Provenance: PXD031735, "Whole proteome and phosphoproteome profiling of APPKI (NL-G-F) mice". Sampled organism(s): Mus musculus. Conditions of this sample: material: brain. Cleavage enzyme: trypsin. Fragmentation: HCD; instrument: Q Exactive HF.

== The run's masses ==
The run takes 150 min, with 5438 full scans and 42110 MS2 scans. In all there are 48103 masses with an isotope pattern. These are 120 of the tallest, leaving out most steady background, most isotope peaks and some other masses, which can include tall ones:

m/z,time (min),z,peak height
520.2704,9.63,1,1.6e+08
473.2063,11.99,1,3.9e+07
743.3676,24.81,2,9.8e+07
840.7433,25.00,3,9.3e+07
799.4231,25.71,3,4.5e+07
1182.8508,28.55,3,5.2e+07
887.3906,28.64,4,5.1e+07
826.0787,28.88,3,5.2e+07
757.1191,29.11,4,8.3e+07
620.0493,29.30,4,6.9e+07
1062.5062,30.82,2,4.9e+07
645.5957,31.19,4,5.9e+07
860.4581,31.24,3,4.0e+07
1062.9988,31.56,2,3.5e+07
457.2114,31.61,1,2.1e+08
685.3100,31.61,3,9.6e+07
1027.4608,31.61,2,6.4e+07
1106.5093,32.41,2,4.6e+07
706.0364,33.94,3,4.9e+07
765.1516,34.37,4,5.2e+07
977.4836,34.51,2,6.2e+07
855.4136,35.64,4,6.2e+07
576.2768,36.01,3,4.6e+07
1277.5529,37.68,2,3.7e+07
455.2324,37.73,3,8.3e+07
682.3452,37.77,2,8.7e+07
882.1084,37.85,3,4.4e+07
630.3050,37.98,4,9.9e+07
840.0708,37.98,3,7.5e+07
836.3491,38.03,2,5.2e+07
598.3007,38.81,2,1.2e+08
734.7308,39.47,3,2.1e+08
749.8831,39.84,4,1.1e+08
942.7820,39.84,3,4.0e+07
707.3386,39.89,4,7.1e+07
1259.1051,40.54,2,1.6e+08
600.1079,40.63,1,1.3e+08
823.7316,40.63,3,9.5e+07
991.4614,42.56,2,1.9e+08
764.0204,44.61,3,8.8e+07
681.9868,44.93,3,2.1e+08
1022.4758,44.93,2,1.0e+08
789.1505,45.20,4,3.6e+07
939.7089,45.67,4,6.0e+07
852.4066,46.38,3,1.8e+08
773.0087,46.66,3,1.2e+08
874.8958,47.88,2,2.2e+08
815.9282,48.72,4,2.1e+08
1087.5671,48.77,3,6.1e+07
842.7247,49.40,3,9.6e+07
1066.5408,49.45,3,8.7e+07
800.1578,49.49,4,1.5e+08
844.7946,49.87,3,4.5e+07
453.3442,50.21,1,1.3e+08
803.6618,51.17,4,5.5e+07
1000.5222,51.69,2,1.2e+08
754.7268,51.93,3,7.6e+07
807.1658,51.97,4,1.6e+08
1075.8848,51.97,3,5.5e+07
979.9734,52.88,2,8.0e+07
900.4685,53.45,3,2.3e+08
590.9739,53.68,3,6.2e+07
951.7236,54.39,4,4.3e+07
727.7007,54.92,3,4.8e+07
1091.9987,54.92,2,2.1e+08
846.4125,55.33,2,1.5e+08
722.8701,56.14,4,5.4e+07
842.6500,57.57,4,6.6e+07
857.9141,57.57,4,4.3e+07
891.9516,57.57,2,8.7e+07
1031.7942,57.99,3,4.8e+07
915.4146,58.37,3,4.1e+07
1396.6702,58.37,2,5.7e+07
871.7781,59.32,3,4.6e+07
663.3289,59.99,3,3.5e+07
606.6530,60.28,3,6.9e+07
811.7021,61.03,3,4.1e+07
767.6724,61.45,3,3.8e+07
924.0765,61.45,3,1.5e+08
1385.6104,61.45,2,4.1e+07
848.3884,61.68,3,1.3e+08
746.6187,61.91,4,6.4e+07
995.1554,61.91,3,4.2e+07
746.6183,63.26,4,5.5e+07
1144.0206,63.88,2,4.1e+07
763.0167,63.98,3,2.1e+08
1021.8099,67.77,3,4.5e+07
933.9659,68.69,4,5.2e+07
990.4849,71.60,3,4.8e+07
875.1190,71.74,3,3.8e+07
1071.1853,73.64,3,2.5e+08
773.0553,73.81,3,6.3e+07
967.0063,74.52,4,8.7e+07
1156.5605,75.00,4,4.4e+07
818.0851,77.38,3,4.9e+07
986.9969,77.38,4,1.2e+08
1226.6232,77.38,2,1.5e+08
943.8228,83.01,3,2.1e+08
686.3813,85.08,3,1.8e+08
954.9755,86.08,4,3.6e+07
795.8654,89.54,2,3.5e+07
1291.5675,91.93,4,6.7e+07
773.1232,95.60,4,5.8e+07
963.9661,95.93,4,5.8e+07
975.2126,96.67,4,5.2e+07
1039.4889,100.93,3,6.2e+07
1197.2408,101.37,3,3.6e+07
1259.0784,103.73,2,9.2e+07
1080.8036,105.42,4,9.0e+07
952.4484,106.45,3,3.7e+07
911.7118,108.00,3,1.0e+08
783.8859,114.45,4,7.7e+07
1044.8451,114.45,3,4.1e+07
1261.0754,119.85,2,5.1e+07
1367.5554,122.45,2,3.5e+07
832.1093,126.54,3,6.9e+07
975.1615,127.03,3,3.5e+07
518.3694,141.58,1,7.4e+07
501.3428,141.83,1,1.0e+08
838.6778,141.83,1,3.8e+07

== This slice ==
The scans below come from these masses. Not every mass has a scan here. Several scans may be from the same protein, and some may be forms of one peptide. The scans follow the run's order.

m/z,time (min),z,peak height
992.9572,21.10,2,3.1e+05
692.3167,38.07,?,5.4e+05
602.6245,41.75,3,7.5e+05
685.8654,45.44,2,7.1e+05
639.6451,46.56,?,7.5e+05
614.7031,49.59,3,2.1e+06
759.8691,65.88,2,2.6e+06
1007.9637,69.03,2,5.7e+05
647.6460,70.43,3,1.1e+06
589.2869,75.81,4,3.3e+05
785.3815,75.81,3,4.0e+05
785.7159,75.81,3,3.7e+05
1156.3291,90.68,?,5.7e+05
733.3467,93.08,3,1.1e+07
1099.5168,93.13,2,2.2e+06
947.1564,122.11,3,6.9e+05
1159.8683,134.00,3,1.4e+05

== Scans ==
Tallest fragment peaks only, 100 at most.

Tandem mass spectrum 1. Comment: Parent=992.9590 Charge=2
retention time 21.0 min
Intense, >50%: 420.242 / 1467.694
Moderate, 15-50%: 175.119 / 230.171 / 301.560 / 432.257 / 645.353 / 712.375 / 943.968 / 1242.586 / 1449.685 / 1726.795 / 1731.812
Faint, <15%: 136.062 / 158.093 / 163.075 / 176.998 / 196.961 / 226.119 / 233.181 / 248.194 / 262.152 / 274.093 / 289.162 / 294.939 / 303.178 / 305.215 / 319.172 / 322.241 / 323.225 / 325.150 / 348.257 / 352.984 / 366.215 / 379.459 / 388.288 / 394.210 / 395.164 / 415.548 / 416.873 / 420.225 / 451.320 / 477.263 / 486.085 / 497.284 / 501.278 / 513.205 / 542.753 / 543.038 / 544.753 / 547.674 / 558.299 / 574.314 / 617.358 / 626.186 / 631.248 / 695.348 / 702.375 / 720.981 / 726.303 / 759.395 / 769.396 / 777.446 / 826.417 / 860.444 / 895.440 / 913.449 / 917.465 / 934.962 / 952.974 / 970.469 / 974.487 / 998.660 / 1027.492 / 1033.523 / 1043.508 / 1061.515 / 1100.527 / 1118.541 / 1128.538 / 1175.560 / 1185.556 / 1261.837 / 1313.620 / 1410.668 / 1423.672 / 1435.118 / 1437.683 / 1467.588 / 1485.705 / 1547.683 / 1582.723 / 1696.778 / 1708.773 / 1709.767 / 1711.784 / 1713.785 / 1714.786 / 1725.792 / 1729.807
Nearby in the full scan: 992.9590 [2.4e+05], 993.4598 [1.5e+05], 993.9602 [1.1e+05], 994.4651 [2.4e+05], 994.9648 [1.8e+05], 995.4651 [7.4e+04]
Explained peaks:
  175.12 y1
  262.15 y2
  319.17 y3
  432.26 y4
  420.24 b1
  477.26 b2
  574.31 b3
  645.35 b4
  702.38 b5
  759.40 b6
  860.44 b7
  917.47 b8
  974.49 b9
  1061.52 b10
  1118.54 b11
  1175.56 b12
  158.09 y1-NH3
  501.28 y5-H3PO4
  558.30 y6-H3PO4
  712.38 y8-H3PO4
  769.40 y9-H3PO4
  826.42 y10-H3PO4
  913.45 y11-H3PO4
  970.47 y12-H3PO4
  1027.49 y13-H3PO4
  1128.54 y14-H3PO4
  1185.56 y15-H3PO4
  1242.59 y16-H3PO4
  1313.62 y17-H3PO4
  1410.67 y18-H3PO4
  1467.69 y19-H3PO4
  1043.51 b10-H2O
  1100.53 b11-H2O
  617.36 a4
  1033.52 a10
  943.97 precursor-H3PO4(2+)
  226.12 int(GPA)
  305.22 whole tag
Best match: (tmtpro)-DGPAGGTGGSGGPGGS(ph)LGSR (prob. 0.99)
Source protein: SH3 and multiple ankyrin repeat domains protein 1 (Shank1, D3YZU1)

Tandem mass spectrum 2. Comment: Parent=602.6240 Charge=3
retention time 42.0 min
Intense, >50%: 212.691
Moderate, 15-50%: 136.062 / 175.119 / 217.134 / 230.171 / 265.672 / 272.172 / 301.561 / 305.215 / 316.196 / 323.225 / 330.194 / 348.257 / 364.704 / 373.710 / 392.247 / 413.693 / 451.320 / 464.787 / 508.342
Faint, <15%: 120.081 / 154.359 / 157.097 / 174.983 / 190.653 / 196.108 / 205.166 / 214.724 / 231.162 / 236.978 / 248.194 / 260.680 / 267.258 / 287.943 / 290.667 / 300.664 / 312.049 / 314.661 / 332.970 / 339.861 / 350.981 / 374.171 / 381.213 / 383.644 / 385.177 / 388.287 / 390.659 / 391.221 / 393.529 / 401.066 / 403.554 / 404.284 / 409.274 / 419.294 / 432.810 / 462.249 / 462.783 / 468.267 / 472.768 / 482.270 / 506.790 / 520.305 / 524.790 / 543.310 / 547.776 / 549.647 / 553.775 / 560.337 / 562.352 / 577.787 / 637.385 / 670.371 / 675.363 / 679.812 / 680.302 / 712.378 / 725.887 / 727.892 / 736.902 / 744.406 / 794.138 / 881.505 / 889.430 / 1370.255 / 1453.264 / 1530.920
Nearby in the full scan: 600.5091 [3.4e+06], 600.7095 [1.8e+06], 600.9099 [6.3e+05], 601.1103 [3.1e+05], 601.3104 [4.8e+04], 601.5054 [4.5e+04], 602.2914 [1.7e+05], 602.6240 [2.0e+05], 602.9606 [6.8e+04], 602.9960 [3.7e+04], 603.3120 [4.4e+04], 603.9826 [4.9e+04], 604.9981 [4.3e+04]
Explained peaks: none made
Best match: unknown

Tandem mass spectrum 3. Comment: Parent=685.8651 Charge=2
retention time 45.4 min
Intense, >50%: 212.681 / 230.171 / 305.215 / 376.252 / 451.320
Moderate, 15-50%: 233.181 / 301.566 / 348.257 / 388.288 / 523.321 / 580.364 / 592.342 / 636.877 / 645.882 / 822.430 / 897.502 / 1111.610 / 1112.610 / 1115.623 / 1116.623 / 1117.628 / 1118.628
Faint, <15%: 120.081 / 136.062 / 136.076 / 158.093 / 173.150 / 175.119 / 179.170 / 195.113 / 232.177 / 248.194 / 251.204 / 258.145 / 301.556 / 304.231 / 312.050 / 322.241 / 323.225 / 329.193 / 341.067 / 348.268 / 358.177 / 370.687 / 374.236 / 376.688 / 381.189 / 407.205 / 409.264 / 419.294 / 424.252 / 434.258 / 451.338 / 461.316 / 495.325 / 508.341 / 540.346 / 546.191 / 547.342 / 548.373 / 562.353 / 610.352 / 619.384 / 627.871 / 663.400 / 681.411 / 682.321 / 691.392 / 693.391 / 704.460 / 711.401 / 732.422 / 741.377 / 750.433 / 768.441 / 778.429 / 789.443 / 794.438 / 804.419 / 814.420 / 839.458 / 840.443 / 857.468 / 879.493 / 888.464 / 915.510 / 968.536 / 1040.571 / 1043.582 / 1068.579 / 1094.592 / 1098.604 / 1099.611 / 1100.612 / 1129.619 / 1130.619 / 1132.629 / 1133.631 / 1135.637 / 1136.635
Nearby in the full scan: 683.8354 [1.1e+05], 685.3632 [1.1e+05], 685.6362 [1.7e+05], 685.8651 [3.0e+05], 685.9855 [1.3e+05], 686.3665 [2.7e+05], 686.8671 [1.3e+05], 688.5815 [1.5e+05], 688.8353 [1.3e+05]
Explained peaks:
  175.12 y1
  376.25 b1
  523.32 b2
  610.35 b3
  711.40 b4
  840.44 b5
  158.09 y1-NH3
  592.34 b3-H2O
  693.39 b4-H2O
  822.43 b5-H2O
  348.26 a1
  495.33 a2
  120.08 imm(F)
  305.22 whole tag
Best match: (tmtpro)-AFSTEVQER (prob. 0.75) / other (prob. 0.25)
Source protein: Rho guanine nucleotide exchange factor 40 (Arhgef40, Q3UPH7), if the peptide is right

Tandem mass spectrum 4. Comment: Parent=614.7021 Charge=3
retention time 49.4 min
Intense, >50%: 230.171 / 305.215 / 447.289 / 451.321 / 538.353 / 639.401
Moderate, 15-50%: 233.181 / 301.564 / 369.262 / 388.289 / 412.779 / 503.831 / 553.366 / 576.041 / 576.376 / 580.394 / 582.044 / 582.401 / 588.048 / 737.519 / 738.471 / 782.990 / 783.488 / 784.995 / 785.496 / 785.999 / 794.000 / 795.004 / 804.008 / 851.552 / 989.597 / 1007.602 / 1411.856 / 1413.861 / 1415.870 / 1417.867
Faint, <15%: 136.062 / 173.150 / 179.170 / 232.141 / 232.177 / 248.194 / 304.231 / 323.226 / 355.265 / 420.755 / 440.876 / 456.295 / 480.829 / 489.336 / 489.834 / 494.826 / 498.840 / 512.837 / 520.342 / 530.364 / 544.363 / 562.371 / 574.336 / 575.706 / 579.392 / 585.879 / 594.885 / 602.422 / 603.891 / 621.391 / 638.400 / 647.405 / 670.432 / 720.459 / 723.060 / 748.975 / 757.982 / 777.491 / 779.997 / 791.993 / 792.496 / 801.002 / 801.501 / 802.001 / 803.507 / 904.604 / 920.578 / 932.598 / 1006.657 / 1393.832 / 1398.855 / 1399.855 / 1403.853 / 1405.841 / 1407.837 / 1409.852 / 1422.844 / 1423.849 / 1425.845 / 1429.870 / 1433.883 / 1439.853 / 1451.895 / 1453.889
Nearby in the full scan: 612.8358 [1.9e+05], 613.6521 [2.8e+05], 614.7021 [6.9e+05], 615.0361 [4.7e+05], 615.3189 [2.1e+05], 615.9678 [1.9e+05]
Explained peaks:
  451.32 y1
  538.35 y2
  639.40 y3
  738.47 y4
  851.55 y5
  737.52 b1
  369.26 b1(2+)
  412.78 b2(2+)
  520.34 y2-H2O
  621.39 y3-H2O
  720.46 y4-H2O
  920.58 y6-H3PO4
  1007.60 y7-H3PO4
  447.29 b3-H3PO4(2+)
  1006.66 b4-H3PO4
  503.83 b4-H3PO4(2+)
  553.37 b5-H3PO4(2+)
  603.89 b6-H3PO4(2+)
  647.41 b7-H3PO4(2+)
  582.04 precursor-H3PO4(3+)
  305.22 whole tag
Best match: (tmtpro)-K(tmtpro)SS(ph)LVTSK(tmtpro) (prob. 0.99)
Source protein: Alpha-endosulfine (Ensa, P60840)

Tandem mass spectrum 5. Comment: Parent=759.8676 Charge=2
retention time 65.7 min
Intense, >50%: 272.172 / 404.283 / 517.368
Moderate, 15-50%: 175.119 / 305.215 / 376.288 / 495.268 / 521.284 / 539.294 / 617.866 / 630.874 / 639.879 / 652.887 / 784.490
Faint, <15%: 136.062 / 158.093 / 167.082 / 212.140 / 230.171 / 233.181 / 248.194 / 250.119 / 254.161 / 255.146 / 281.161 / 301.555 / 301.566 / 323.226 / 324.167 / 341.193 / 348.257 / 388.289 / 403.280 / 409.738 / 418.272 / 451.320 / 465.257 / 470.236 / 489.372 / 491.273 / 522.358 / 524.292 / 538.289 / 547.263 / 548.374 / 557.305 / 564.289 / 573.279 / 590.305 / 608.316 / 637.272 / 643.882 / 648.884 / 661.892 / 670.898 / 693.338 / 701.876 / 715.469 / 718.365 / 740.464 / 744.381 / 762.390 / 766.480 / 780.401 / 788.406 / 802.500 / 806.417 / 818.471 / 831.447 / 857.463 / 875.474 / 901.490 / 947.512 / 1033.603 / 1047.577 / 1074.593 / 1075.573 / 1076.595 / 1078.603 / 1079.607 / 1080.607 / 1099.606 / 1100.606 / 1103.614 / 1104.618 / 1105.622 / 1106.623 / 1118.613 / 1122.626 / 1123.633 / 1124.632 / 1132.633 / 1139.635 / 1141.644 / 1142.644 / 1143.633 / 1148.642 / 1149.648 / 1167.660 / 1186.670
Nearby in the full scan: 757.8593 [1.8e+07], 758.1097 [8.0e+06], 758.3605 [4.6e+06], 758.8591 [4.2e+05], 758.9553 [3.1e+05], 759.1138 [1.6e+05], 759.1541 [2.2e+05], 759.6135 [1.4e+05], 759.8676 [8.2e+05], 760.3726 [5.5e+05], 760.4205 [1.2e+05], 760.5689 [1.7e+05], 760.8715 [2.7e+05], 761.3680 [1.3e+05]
Explained peaks:
  175.12 y1
  272.17 y2
  637.27 y5
  404.28 b1
  517.37 b2
  715.47 b4
  158.09 y1-NH3
  254.16 y2-H2O
  255.15 y2-NH3
  341.19 y3-H3PO4
  539.29 y5-H3PO4
  784.49 b5-H3PO4
  376.29 a1
  489.37 a2
  305.22 whole tag
Best match: (tmtpro)-VLPTS(ph)PTS(ph)PR (prob. 0.98)
Source protein: SH3 and multiple ankyrin repeat domains protein 1 (Shank1, D3YZU1)

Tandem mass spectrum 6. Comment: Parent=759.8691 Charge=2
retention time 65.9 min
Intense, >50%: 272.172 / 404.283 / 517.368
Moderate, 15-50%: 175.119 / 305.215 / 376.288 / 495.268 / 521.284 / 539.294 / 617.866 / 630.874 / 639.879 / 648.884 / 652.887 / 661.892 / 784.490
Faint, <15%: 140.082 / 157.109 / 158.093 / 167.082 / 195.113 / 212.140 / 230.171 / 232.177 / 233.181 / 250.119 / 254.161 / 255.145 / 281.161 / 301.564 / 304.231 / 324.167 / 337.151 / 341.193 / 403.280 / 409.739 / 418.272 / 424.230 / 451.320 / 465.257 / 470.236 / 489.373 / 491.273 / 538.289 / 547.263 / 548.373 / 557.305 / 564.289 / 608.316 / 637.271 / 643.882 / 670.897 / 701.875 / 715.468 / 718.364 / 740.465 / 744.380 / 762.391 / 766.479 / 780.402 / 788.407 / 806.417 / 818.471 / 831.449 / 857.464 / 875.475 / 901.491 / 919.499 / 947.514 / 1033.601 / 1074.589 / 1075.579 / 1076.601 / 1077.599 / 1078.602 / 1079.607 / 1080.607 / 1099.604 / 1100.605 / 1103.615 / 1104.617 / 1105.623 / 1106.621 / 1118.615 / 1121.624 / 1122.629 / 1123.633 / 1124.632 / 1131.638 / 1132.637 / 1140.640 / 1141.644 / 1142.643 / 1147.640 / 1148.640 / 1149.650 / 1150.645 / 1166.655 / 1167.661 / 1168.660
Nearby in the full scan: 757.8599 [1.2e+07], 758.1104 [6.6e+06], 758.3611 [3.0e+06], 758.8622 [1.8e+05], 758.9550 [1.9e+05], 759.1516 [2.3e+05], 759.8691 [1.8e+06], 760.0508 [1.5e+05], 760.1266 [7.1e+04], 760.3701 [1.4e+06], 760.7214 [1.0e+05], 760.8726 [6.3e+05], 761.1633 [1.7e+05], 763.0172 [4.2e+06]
The same precursor as scan 5 and at about the same time. The peaks in common include scan 5's b1, b2, b4, y1, y2 and y5.
Explained peaks:
  175.12 y1
  272.17 y2
  637.27 y5
  404.28 b1
  517.37 b2
  715.47 b4
  157.11 y1-H2O
  158.09 y1-NH3
  254.16 y2-H2O
  255.15 y2-NH3
  341.19 y3-H3PO4
  539.29 y5-H3PO4
  784.49 b5-H3PO4
  376.29 a1
  489.37 a2
  305.22 whole tag
Best match: (tmtpro)-VLPTS(ph)PTS(ph)PR (prob. 0.98)
Source protein: SH3 and multiple ankyrin repeat domains protein 1 (Shank1, D3YZU1)

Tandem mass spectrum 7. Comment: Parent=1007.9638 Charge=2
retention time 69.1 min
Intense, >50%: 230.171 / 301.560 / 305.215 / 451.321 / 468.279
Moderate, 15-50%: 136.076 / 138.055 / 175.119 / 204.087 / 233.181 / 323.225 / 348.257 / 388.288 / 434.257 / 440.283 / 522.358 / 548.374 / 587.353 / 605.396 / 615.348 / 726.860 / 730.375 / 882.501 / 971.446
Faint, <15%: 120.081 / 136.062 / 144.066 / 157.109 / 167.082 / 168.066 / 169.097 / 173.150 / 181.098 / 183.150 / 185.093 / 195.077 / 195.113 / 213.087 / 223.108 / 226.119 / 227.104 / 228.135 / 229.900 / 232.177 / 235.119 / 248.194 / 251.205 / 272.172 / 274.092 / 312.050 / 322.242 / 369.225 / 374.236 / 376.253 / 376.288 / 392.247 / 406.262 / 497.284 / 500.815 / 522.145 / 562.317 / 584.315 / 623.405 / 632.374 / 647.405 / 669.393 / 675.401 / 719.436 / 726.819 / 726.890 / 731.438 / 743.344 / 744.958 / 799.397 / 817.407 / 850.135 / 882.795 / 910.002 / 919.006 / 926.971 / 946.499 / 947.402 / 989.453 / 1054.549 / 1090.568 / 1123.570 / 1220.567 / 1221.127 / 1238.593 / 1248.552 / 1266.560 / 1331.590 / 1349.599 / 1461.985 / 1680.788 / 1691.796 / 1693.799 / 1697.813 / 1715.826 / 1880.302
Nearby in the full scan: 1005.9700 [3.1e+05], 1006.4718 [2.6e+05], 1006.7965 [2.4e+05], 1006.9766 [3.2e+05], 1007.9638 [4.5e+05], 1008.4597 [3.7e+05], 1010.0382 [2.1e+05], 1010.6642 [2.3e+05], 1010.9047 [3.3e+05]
Explained peaks:
  451.32 y1
  522.36 y2
  669.39 y3
  946.50 y5
  468.28 b1
  615.35 b2
  730.38 b3
  605.40 y3-CH4SO
  719.44 y4-CH4SO
  882.50 y5-CH4SO
  1054.55 y7-CH4SO
  799.40 b4-H3PO4
  971.45 b6-H3PO4
  1248.55 b8-H3PO4
  440.28 a1
  587.35 a2
  120.08 imm(F)
  136.08 imm(Y)
  305.22 whole tag
Best match: (tmtpro)-YFDS(ph)GDYNM(ox)AK(tmtpro) (prob. 0.95)
Source protein: Alpha-endosulfine (Ensa, P60840) (or a close relative)

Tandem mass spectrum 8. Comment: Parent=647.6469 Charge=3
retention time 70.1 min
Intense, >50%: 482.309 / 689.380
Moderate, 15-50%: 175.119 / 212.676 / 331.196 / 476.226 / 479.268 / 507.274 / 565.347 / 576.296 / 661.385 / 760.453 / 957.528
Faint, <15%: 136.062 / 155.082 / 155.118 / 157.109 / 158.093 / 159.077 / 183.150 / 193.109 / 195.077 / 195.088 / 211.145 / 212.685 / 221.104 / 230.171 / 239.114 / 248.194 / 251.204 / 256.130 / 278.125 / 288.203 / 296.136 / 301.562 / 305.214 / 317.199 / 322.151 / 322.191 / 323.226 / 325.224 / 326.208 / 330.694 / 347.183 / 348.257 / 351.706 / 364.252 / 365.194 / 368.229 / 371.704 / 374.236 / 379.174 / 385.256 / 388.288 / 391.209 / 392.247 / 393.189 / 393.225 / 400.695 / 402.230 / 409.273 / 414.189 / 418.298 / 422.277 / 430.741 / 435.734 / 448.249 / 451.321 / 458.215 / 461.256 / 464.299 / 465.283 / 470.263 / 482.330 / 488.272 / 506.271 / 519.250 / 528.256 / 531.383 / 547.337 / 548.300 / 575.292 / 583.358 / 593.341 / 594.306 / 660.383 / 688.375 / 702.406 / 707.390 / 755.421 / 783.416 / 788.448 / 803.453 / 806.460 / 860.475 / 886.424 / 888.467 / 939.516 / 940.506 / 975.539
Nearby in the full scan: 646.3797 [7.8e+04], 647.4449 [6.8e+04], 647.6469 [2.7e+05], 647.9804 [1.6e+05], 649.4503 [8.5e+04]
Explained peaks:
  175.12 y1
  288.20 y2
  385.26 y3
  482.31 y4
  400.70 y6(2+)
  528.26 y9(2+)
  392.25 b1
  507.27 b2
  886.42 b5
  157.11 y1-H2O
  158.09 y1-NH3
  368.23 y3-NH3
  464.30 y4-H2O
  465.28 y4-NH3
  565.35 y5-H3PO4
  702.41 y6-H3PO4
  351.71 y6-H3PO4(2+)
  803.45 y7-H3PO4
  402.23 y7-H3PO4(2+)
  860.48 y8-H3PO4
  430.74 y8-H3PO4(2+)
  957.53 y9-H3PO4
  479.27 y9-H3PO4(2+)
  519.25 y9-H2O(2+)
  576.30 b3-H3PO4
  689.38 b4-H3PO4
  788.45 b5-H3PO4
  364.25 a1
  155.08 int(PG)
  159.08 int(GT)
  183.15 int(PI-CO)
  211.15 int(PI)
  221.10 int(TH-H2O)
  239.11 int(TH)
  256.13 int(PGT)
  278.13 int(GTH-H2O)
  296.14 int(GTH)
  393.19 int(PGTH)
  305.21 whole tag
Best match: (tmtpro)-SDS(ph)LVPGTHT(ph)PPIR (prob. 0.98)
Source protein: Phosphatase and actin regulator 1 (Phactr1, Q2M3X8)

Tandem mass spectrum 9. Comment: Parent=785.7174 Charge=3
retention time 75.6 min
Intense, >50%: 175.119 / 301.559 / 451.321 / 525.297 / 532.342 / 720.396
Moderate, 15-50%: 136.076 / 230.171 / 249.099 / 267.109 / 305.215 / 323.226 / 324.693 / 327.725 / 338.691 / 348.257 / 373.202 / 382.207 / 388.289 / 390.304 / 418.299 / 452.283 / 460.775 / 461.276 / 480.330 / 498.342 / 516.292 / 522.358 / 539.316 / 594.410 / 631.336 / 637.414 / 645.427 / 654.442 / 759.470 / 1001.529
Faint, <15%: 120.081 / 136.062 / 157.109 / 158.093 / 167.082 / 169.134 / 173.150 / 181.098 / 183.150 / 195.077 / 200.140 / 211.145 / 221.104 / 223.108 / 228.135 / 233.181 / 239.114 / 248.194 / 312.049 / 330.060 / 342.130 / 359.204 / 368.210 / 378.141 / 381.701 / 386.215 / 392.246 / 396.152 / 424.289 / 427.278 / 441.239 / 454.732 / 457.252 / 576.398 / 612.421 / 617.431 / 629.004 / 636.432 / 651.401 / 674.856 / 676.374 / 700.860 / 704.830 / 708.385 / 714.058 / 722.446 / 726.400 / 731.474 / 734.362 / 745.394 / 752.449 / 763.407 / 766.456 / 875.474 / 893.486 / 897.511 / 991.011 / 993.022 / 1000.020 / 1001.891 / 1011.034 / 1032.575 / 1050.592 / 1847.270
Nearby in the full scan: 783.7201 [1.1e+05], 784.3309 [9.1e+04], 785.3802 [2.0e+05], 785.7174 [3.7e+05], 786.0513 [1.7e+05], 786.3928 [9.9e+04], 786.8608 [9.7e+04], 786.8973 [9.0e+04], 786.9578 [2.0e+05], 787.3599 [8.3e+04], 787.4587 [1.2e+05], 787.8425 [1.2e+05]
Explained peaks:
  175.12 y1
  654.44 y5
  327.73 y5(2+)
  392.25 y6(2+)
  460.78 y7(2+)
  525.30 y8(2+)
  631.34 y10(2+)
  418.30 b1
  532.34 b2
  645.43 b3
  759.47 b4
  157.11 y1-H2O
  158.09 y1-NH3
  427.28 y3-NH3
  637.41 y5-NH3
  766.46 y6-NH3
  516.29 y8-H2O(2+)
  390.30 a1
  617.43 a3
  731.47 a4
  342.13 int(PDE)
  378.14 int(EHE-H2O)
  396.15 int(EHE)
  480.33 int(PLLR)
  305.22 whole tag
  461.28 y7(2+) M+1
Best match: (tmtpro)-LNINS(ph)S(ph)PDEHEPLLRR selected as M+1 (prob. 0.99)
Source protein: Bone morphogenetic protein receptor type-2 (Bmpr2, O35607)

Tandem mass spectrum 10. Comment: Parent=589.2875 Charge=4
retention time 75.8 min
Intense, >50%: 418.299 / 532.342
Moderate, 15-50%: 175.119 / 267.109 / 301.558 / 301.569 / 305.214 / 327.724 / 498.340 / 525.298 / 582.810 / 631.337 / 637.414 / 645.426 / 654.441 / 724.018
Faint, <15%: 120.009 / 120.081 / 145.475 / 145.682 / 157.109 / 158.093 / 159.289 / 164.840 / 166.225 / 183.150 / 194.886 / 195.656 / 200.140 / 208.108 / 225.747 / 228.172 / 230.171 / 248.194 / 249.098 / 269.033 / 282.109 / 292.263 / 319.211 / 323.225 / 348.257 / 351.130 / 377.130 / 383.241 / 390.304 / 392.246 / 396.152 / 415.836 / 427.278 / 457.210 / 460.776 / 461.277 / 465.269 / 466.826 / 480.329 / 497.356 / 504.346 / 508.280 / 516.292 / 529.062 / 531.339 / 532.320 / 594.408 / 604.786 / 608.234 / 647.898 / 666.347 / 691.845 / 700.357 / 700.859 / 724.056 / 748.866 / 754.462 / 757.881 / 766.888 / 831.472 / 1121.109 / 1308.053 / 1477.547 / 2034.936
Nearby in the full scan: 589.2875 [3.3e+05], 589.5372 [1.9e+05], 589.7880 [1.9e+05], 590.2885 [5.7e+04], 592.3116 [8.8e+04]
Explained peaks:
  175.12 y1
  654.44 y5
  327.72 y5(2+)
  392.25 y6(2+)
  460.78 y7(2+)
  525.30 y8(2+)
  582.81 y9(2+)
  631.34 y10(2+)
  418.30 b1
  532.34 b2
  645.43 b3
  157.11 y1-H2O
  158.09 y1-NH3
  427.28 y3-NH3
  637.41 y5-NH3
  319.21 y5-NH3(2+)
  383.24 y6-H2O(2+)
  516.29 y8-H2O(2+)
  390.30 a1
  504.35 a2
  249.10 int(EH-H2O)
  267.11 int(EH)
  396.15 int(EHE)
  480.33 int(PLLR)
  608.23 int(PDEHE)
  305.21 whole tag
  461.28 y7(2+) M+1
Best match: (tmtpro)-LNINS(ph)S(ph)PDEHEPLLRR (prob. 0.99)
Source protein: Bone morphogenetic protein receptor type-2 (Bmpr2, O35607)

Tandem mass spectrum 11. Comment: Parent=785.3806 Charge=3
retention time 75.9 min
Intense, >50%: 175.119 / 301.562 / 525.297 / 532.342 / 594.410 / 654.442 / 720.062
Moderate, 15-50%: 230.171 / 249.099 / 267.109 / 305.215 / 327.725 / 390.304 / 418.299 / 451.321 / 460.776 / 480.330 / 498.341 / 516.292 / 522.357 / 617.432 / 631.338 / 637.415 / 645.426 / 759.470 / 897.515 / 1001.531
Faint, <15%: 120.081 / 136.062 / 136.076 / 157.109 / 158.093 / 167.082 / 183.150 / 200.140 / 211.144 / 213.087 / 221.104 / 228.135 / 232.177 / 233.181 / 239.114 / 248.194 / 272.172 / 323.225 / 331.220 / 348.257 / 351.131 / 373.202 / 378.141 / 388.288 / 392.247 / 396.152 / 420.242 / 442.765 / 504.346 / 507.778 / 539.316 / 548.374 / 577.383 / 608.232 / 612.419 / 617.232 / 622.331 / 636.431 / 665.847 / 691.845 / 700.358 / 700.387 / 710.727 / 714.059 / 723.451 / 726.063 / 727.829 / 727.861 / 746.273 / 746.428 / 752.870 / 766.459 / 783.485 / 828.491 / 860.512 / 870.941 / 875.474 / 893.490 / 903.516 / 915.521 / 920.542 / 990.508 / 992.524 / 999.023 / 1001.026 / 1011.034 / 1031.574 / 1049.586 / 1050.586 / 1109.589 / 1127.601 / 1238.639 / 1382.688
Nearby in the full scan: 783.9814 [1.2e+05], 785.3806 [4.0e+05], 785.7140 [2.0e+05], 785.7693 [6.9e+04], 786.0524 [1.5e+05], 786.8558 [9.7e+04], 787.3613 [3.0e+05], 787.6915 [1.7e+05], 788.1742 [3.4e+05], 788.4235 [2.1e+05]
The same neutral mass as scan 10, in a different charge state and at about the same time. Recurring here: scan 10's b3, y1, y5, y5(2+), y6(2+), y7(2+), y8(2+) and y10(2+).
Explained peaks:
  175.12 y1
  331.22 y2
  654.44 y5
  327.73 y5(2+)
  783.49 y6
  392.25 y6(2+)
  920.54 y7
  460.78 y7(2+)
  1049.59 y8
  525.30 y8(2+)
  631.34 y10(2+)
  418.30 b1
  532.34 b2
  645.43 b3
  759.47 b4
  157.11 y1-H2O
  158.09 y1-NH3
  637.42 y5-NH3
  766.46 y6-NH3
  903.52 y7-NH3
  1031.57 y8-H2O
  516.29 y8-H2O(2+)
  622.33 y10-H2O(2+)
  665.85 y11-H3PO4(2+)
  828.49 b5-H3PO4
  390.30 a1
  504.35 a2
  617.43 a3
  183.15 int(PL-CO)
  200.14 int(NI-CO)
  211.14 int(PL)
  213.09 int(PD)
  228.14 int(NI)
  239.11 int(EH-CO)
  249.10 int(EH-H2O)
  267.11 int(EH)
  378.14 int(EHE-H2O)
  396.15 int(EHE)
  480.33 int(PLLR)
  608.23 int(PDEHE)
  305.22 whole tag
  1050.59 y8 M+1
Best match: (tmtpro)-LNINS(ph)S(ph)PDEHEPLLRR (prob. 0.99)
Source protein: Bone morphogenetic protein receptor type-2 (Bmpr2, O35607)

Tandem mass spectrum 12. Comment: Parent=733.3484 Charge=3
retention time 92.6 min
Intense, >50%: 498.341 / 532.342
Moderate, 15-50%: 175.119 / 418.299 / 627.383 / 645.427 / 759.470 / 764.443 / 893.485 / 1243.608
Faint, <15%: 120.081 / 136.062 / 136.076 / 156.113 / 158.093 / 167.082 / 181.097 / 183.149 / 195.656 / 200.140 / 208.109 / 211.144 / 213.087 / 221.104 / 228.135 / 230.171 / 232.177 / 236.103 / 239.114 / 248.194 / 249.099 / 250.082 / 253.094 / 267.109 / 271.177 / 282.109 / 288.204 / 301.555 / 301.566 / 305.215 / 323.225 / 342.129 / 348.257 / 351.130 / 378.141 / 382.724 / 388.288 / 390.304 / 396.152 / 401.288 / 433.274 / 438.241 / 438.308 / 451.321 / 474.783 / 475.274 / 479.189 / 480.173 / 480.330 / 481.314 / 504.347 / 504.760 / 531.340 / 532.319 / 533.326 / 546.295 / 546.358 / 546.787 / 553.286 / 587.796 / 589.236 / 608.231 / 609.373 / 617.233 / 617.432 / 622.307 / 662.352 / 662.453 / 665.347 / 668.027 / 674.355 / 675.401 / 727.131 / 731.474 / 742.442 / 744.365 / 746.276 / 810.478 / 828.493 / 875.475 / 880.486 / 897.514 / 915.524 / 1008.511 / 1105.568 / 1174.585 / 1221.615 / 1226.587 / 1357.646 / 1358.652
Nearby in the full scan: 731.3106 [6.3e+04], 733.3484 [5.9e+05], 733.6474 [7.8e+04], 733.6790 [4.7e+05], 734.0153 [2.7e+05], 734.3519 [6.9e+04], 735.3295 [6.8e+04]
Against scan 11, the neutral mass is about 156.10 Da lighter. Shared peaks include that scan's b1, b2, b3, b4 and y1. Moved by the same mass, divided by the ion's charge: that scan's y5 to 498.34 (y4 here), y6 to 627.38 (y5 here), y7 to 764.44 (y6 here), y7(2+) to 382.72 (y6(2+) here), y8 to 893.49 (y7 here).
Explained peaks:
  175.12 y1
  288.20 y2
  401.29 y3
  498.34 y4
  627.38 y5
  764.44 y6
  382.72 y6(2+)
  893.49 y7
  1008.51 y8
  504.76 y8(2+)
  1105.57 y9
  553.29 y9(2+)
  418.30 b1
  532.34 b2
  645.43 b3
  759.47 b4
  158.09 y1-NH3
  271.18 y2-NH3
  480.33 y4-H2O
  481.31 y4-NH3
  609.37 y5-H2O
  875.48 y7-H2O
  438.24 y7-H2O(2+)
  1174.59 y10-H3PO4
  587.80 y10-H3PO4(2+)
  742.44 b4-NH3
  828.49 b5-H3PO4
  390.30 a1
  504.35 a2
  617.43 a3
  731.47 a4
  183.15 int(PL-CO)
  200.14 int(NI-CO)
  211.14 int(PL)
  213.09 int(PD)
  228.14 int(NI)
  239.11 int(EH-CO)
  249.10 int(EH-H2O)
  267.11 int(EH)
  342.13 int(PDE)
  378.14 int(EHE-H2O)
  396.15 int(EHE)
  479.19 int(PDEH)
  608.23 int(PDEHE)
  305.22 whole tag
Best match: (tmtpro)-LNINS(ph)S(ph)PDEHEPLLR (prob. 0.99)
Source protein: Bone morphogenetic protein receptor type-2 (Bmpr2, O35607)

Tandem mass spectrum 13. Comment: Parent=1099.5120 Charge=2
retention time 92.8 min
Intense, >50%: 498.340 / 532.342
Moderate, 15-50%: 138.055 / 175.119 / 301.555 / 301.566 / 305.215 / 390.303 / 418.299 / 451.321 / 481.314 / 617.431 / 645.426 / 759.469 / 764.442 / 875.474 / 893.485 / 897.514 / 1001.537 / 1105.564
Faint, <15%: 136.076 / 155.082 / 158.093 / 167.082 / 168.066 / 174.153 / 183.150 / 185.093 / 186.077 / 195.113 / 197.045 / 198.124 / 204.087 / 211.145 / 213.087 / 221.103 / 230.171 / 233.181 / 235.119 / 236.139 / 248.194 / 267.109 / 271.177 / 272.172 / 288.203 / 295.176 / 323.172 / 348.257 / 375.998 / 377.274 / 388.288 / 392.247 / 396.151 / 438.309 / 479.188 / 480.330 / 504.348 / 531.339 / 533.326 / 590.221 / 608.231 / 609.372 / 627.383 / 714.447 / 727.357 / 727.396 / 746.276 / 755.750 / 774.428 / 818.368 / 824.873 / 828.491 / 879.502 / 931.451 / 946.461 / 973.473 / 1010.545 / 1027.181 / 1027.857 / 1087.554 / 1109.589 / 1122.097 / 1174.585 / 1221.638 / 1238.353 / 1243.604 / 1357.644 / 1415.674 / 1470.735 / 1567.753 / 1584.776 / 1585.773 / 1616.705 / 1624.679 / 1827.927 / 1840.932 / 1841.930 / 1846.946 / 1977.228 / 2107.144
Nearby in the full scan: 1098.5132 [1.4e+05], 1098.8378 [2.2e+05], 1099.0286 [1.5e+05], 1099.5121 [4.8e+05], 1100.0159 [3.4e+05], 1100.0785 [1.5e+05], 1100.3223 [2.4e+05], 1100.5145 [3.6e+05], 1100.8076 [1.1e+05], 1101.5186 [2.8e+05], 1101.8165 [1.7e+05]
The same neutral mass as scan 12, at another charge and at about the same time. Recurring here: that scan's b4, y1, y2, y4, y5, y6, y7 and y9.
Explained peaks:
  175.12 y1
  288.20 y2
  498.34 y4
  627.38 y5
  764.44 y6
  893.49 y7
  1105.56 y9
  418.30 b1
  532.34 b2
  645.43 b3
  759.47 b4
  158.09 y1-NH3
  271.18 y2-NH3
  480.33 y4-H2O
  481.31 y4-NH3
  609.37 y5-H2O
  875.47 y7-H2O
  1087.55 y9-H2O
  1174.59 y10-H3PO4
  828.49 b5-H3PO4
  390.30 a1
  504.35 a2
  617.43 a3
  183.15 int(PL-CO)
  185.09 int(PD-CO)
  211.15 int(PL)
  213.09 int(PD)
  267.11 int(EH)
  396.15 int(EHE)
  479.19 int(PDEH)
  608.23 int(PDEHE)
  305.22 whole tag
Best match: (tmtpro)-LNINS(ph)S(ph)PDEHEPLLR (prob. 0.99)
Source protein: Bone morphogenetic protein receptor type-2 (Bmpr2, O35607)

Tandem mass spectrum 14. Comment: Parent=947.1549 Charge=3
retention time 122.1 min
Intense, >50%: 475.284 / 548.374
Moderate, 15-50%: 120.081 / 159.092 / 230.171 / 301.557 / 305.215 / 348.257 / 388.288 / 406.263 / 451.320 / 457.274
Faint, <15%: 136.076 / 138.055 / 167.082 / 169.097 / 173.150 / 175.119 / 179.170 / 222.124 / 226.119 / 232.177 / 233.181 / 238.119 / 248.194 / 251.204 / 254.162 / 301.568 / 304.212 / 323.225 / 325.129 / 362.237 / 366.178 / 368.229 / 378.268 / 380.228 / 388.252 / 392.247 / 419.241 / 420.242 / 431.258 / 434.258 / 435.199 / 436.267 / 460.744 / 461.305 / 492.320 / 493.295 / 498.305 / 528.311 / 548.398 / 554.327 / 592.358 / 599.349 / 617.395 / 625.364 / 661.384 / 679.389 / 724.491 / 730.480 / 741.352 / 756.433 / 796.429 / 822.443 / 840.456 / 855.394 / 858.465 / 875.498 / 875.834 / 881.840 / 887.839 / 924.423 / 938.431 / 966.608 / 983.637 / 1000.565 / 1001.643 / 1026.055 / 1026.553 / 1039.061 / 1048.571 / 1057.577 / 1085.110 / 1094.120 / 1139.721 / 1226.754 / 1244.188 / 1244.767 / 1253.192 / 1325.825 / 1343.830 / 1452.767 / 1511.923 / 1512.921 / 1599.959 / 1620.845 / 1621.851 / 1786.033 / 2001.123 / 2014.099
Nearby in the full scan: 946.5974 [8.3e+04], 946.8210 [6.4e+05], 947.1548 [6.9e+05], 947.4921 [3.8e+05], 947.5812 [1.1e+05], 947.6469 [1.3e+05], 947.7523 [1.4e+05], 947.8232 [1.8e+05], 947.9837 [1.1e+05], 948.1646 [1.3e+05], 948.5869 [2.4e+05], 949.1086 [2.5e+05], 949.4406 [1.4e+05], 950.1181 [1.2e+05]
Explained peaks:
  451.32 y1
  548.37 y2
  406.26 b1
  741.35 b4
  855.39 b6
  617.40 y3-H3PO4
  730.48 y4-H3PO4
  983.64 y6-H3PO4
  492.32 y6-H3PO4(2+)
  1139.72 y8-H3PO4
  1226.75 y9-H3PO4
  1325.83 y10-H3PO4
  1511.92 y12-H3PO4
  840.46 y13-NH3(2+)
  1000.57 y17-H3PO4(2+)
  475.28 b2-H3PO4
  858.47 b7-H3PO4
  938.43 b7-H2O
  378.27 a1
  226.12 int(PAG)
  159.09 imm(W)
  305.22 whole tag
  1512.92 y12-H3PO4 M+1
Best match: (tmtpro)-TS(ph)PAGGTWSSVVSGVPRLS(ph)PK(tmtpro) selected as M+1 (prob. 0.95)
Source protein: Ataxin-2 (Atxn2, O70305)

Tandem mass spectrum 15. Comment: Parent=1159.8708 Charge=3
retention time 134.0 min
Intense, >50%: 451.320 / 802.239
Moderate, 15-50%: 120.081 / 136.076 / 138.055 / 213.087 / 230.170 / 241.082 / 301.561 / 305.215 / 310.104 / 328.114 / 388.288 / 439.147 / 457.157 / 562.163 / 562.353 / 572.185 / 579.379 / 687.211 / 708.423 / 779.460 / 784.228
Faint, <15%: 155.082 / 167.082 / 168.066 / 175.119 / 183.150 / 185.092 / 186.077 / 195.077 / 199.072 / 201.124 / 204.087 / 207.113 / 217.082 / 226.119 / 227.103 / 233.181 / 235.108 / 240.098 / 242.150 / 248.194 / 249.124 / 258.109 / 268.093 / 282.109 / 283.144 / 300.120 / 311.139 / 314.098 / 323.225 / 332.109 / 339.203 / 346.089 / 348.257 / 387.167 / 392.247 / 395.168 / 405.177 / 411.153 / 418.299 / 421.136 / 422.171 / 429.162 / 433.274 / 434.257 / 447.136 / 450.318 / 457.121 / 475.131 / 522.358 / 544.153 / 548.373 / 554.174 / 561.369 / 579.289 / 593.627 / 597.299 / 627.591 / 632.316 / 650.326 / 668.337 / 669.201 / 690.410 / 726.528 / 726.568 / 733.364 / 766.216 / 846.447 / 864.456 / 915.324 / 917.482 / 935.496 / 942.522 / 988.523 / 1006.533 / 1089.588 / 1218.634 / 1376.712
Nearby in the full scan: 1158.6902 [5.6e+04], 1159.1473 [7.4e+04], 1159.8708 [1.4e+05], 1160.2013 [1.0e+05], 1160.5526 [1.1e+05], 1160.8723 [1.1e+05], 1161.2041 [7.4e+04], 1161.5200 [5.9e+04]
Explained peaks:
  451.32 y1
  579.38 y2
  708.42 y3
  779.46 y4
  942.52 y5
  1089.59 y6
  1218.63 y7
  561.37 y2-H2O
  562.35 y2-NH3
  690.41 y3-H2O
  241.08 b2-H2O
  328.11 b3-H3PO4
  457.16 b4-H3PO4
  572.19 b5-H3PO4
  687.21 b6-H3PO4
  802.24 b7-H3PO4
  915.32 b8-H3PO4
  201.12 int(LS)
  207.11 int(YA-CO)
  226.12 int(PQ)
  235.11 int(YA)
  240.10 int(QE-H2O)
  242.15 int(QL)
  258.11 int(QE)
  283.14 int(FY-CO)
  311.14 int(FY)
  339.20 int(IPQ)
  346.09 int(DDD)
  387.17 int(QEF-H2O)
  405.18 int(QEF)
  475.13 int(EDDD)
  650.33 int(PQLSSH)
  120.08 imm(F)
  136.08 imm(Y)
  305.22 whole tag
Best match: (ac)-SES(ph)EDDDIPQLSSHTLAALQEFYAEQK(tmtpro) (prob. 0.55) / (ac)-S(ph)ESEDDDIPQLSSHTLAALQEFYAEQK(tmtpro) (prob. 0.40)
Source protein: EEF1A lysine methyltransferase 1 (Eef1akmt1, Q9CY45)

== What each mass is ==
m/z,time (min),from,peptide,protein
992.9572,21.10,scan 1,(tmtpro)-DGPAGGTGGSGGPGGS(ph)LGSR,Shank1
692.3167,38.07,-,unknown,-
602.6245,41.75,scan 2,unknown,-
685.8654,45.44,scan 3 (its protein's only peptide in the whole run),(tmtpro)-AFSTEVQER (uncertain),"Arhgef40, if the peptide is right (rests on one peptide)"
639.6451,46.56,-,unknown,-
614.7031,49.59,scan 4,(tmtpro)-K(tmtpro)SS(ph)LVTSK(tmtpro),Ensa
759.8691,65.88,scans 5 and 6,(tmtpro)-VLPTS(ph)PTS(ph)PR,Shank1
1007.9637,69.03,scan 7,(tmtpro)-YFDS(ph)GDYNM(ox)AK(tmtpro),Ensa (or a close relative)
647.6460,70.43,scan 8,(tmtpro)-SDS(ph)LVPGTHT(ph)PPIR,Phactr1
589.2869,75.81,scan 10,(tmtpro)-LNINS(ph)S(ph)PDEHEPLLRR,Bmpr2
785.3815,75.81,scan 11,(tmtpro)-LNINS(ph)S(ph)PDEHEPLLRR,Bmpr2
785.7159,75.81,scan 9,(tmtpro)-LNINS(ph)S(ph)PDEHEPLLRR selected as M+1,Bmpr2
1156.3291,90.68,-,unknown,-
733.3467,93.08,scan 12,(tmtpro)-LNINS(ph)S(ph)PDEHEPLLR,Bmpr2
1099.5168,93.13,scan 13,(tmtpro)-LNINS(ph)S(ph)PDEHEPLLR,Bmpr2
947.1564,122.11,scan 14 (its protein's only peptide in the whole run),(tmtpro)-TS(ph)PAGGTWSSVVSGVPRLS(ph)PK(tmtpro) selected as M+1,Atxn2 (rests on one peptide)
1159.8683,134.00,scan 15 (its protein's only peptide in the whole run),(ac)-SES(ph)EDDDIPQLSSHTLAALQEFYAEQK(tmtpro) (site uncertain),Eef1akmt1 (rests on one peptide)

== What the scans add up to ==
- Scans 1, 5 and 6: 2 peptides of SH3 and multiple ankyrin repeat domains protein 1 (Shank1, D3YZU1). These scans cover residues 525-544 and 1532-1541 of its 2167 residues.
- Scans 4 and 7: 2 peptides of Alpha-endosulfine (Ensa, P60840). These scans cover residues 64-74 and 107-114 of its 121 residues. 1 of the peptides could also come from a close relative.
- Scans 9, 10, 11, 12 and 13: 2 peptides of Bone morphogenetic protein receptor type-2 (Bmpr2, O35607). These scans cover residues 858-873 of its 1038 residues.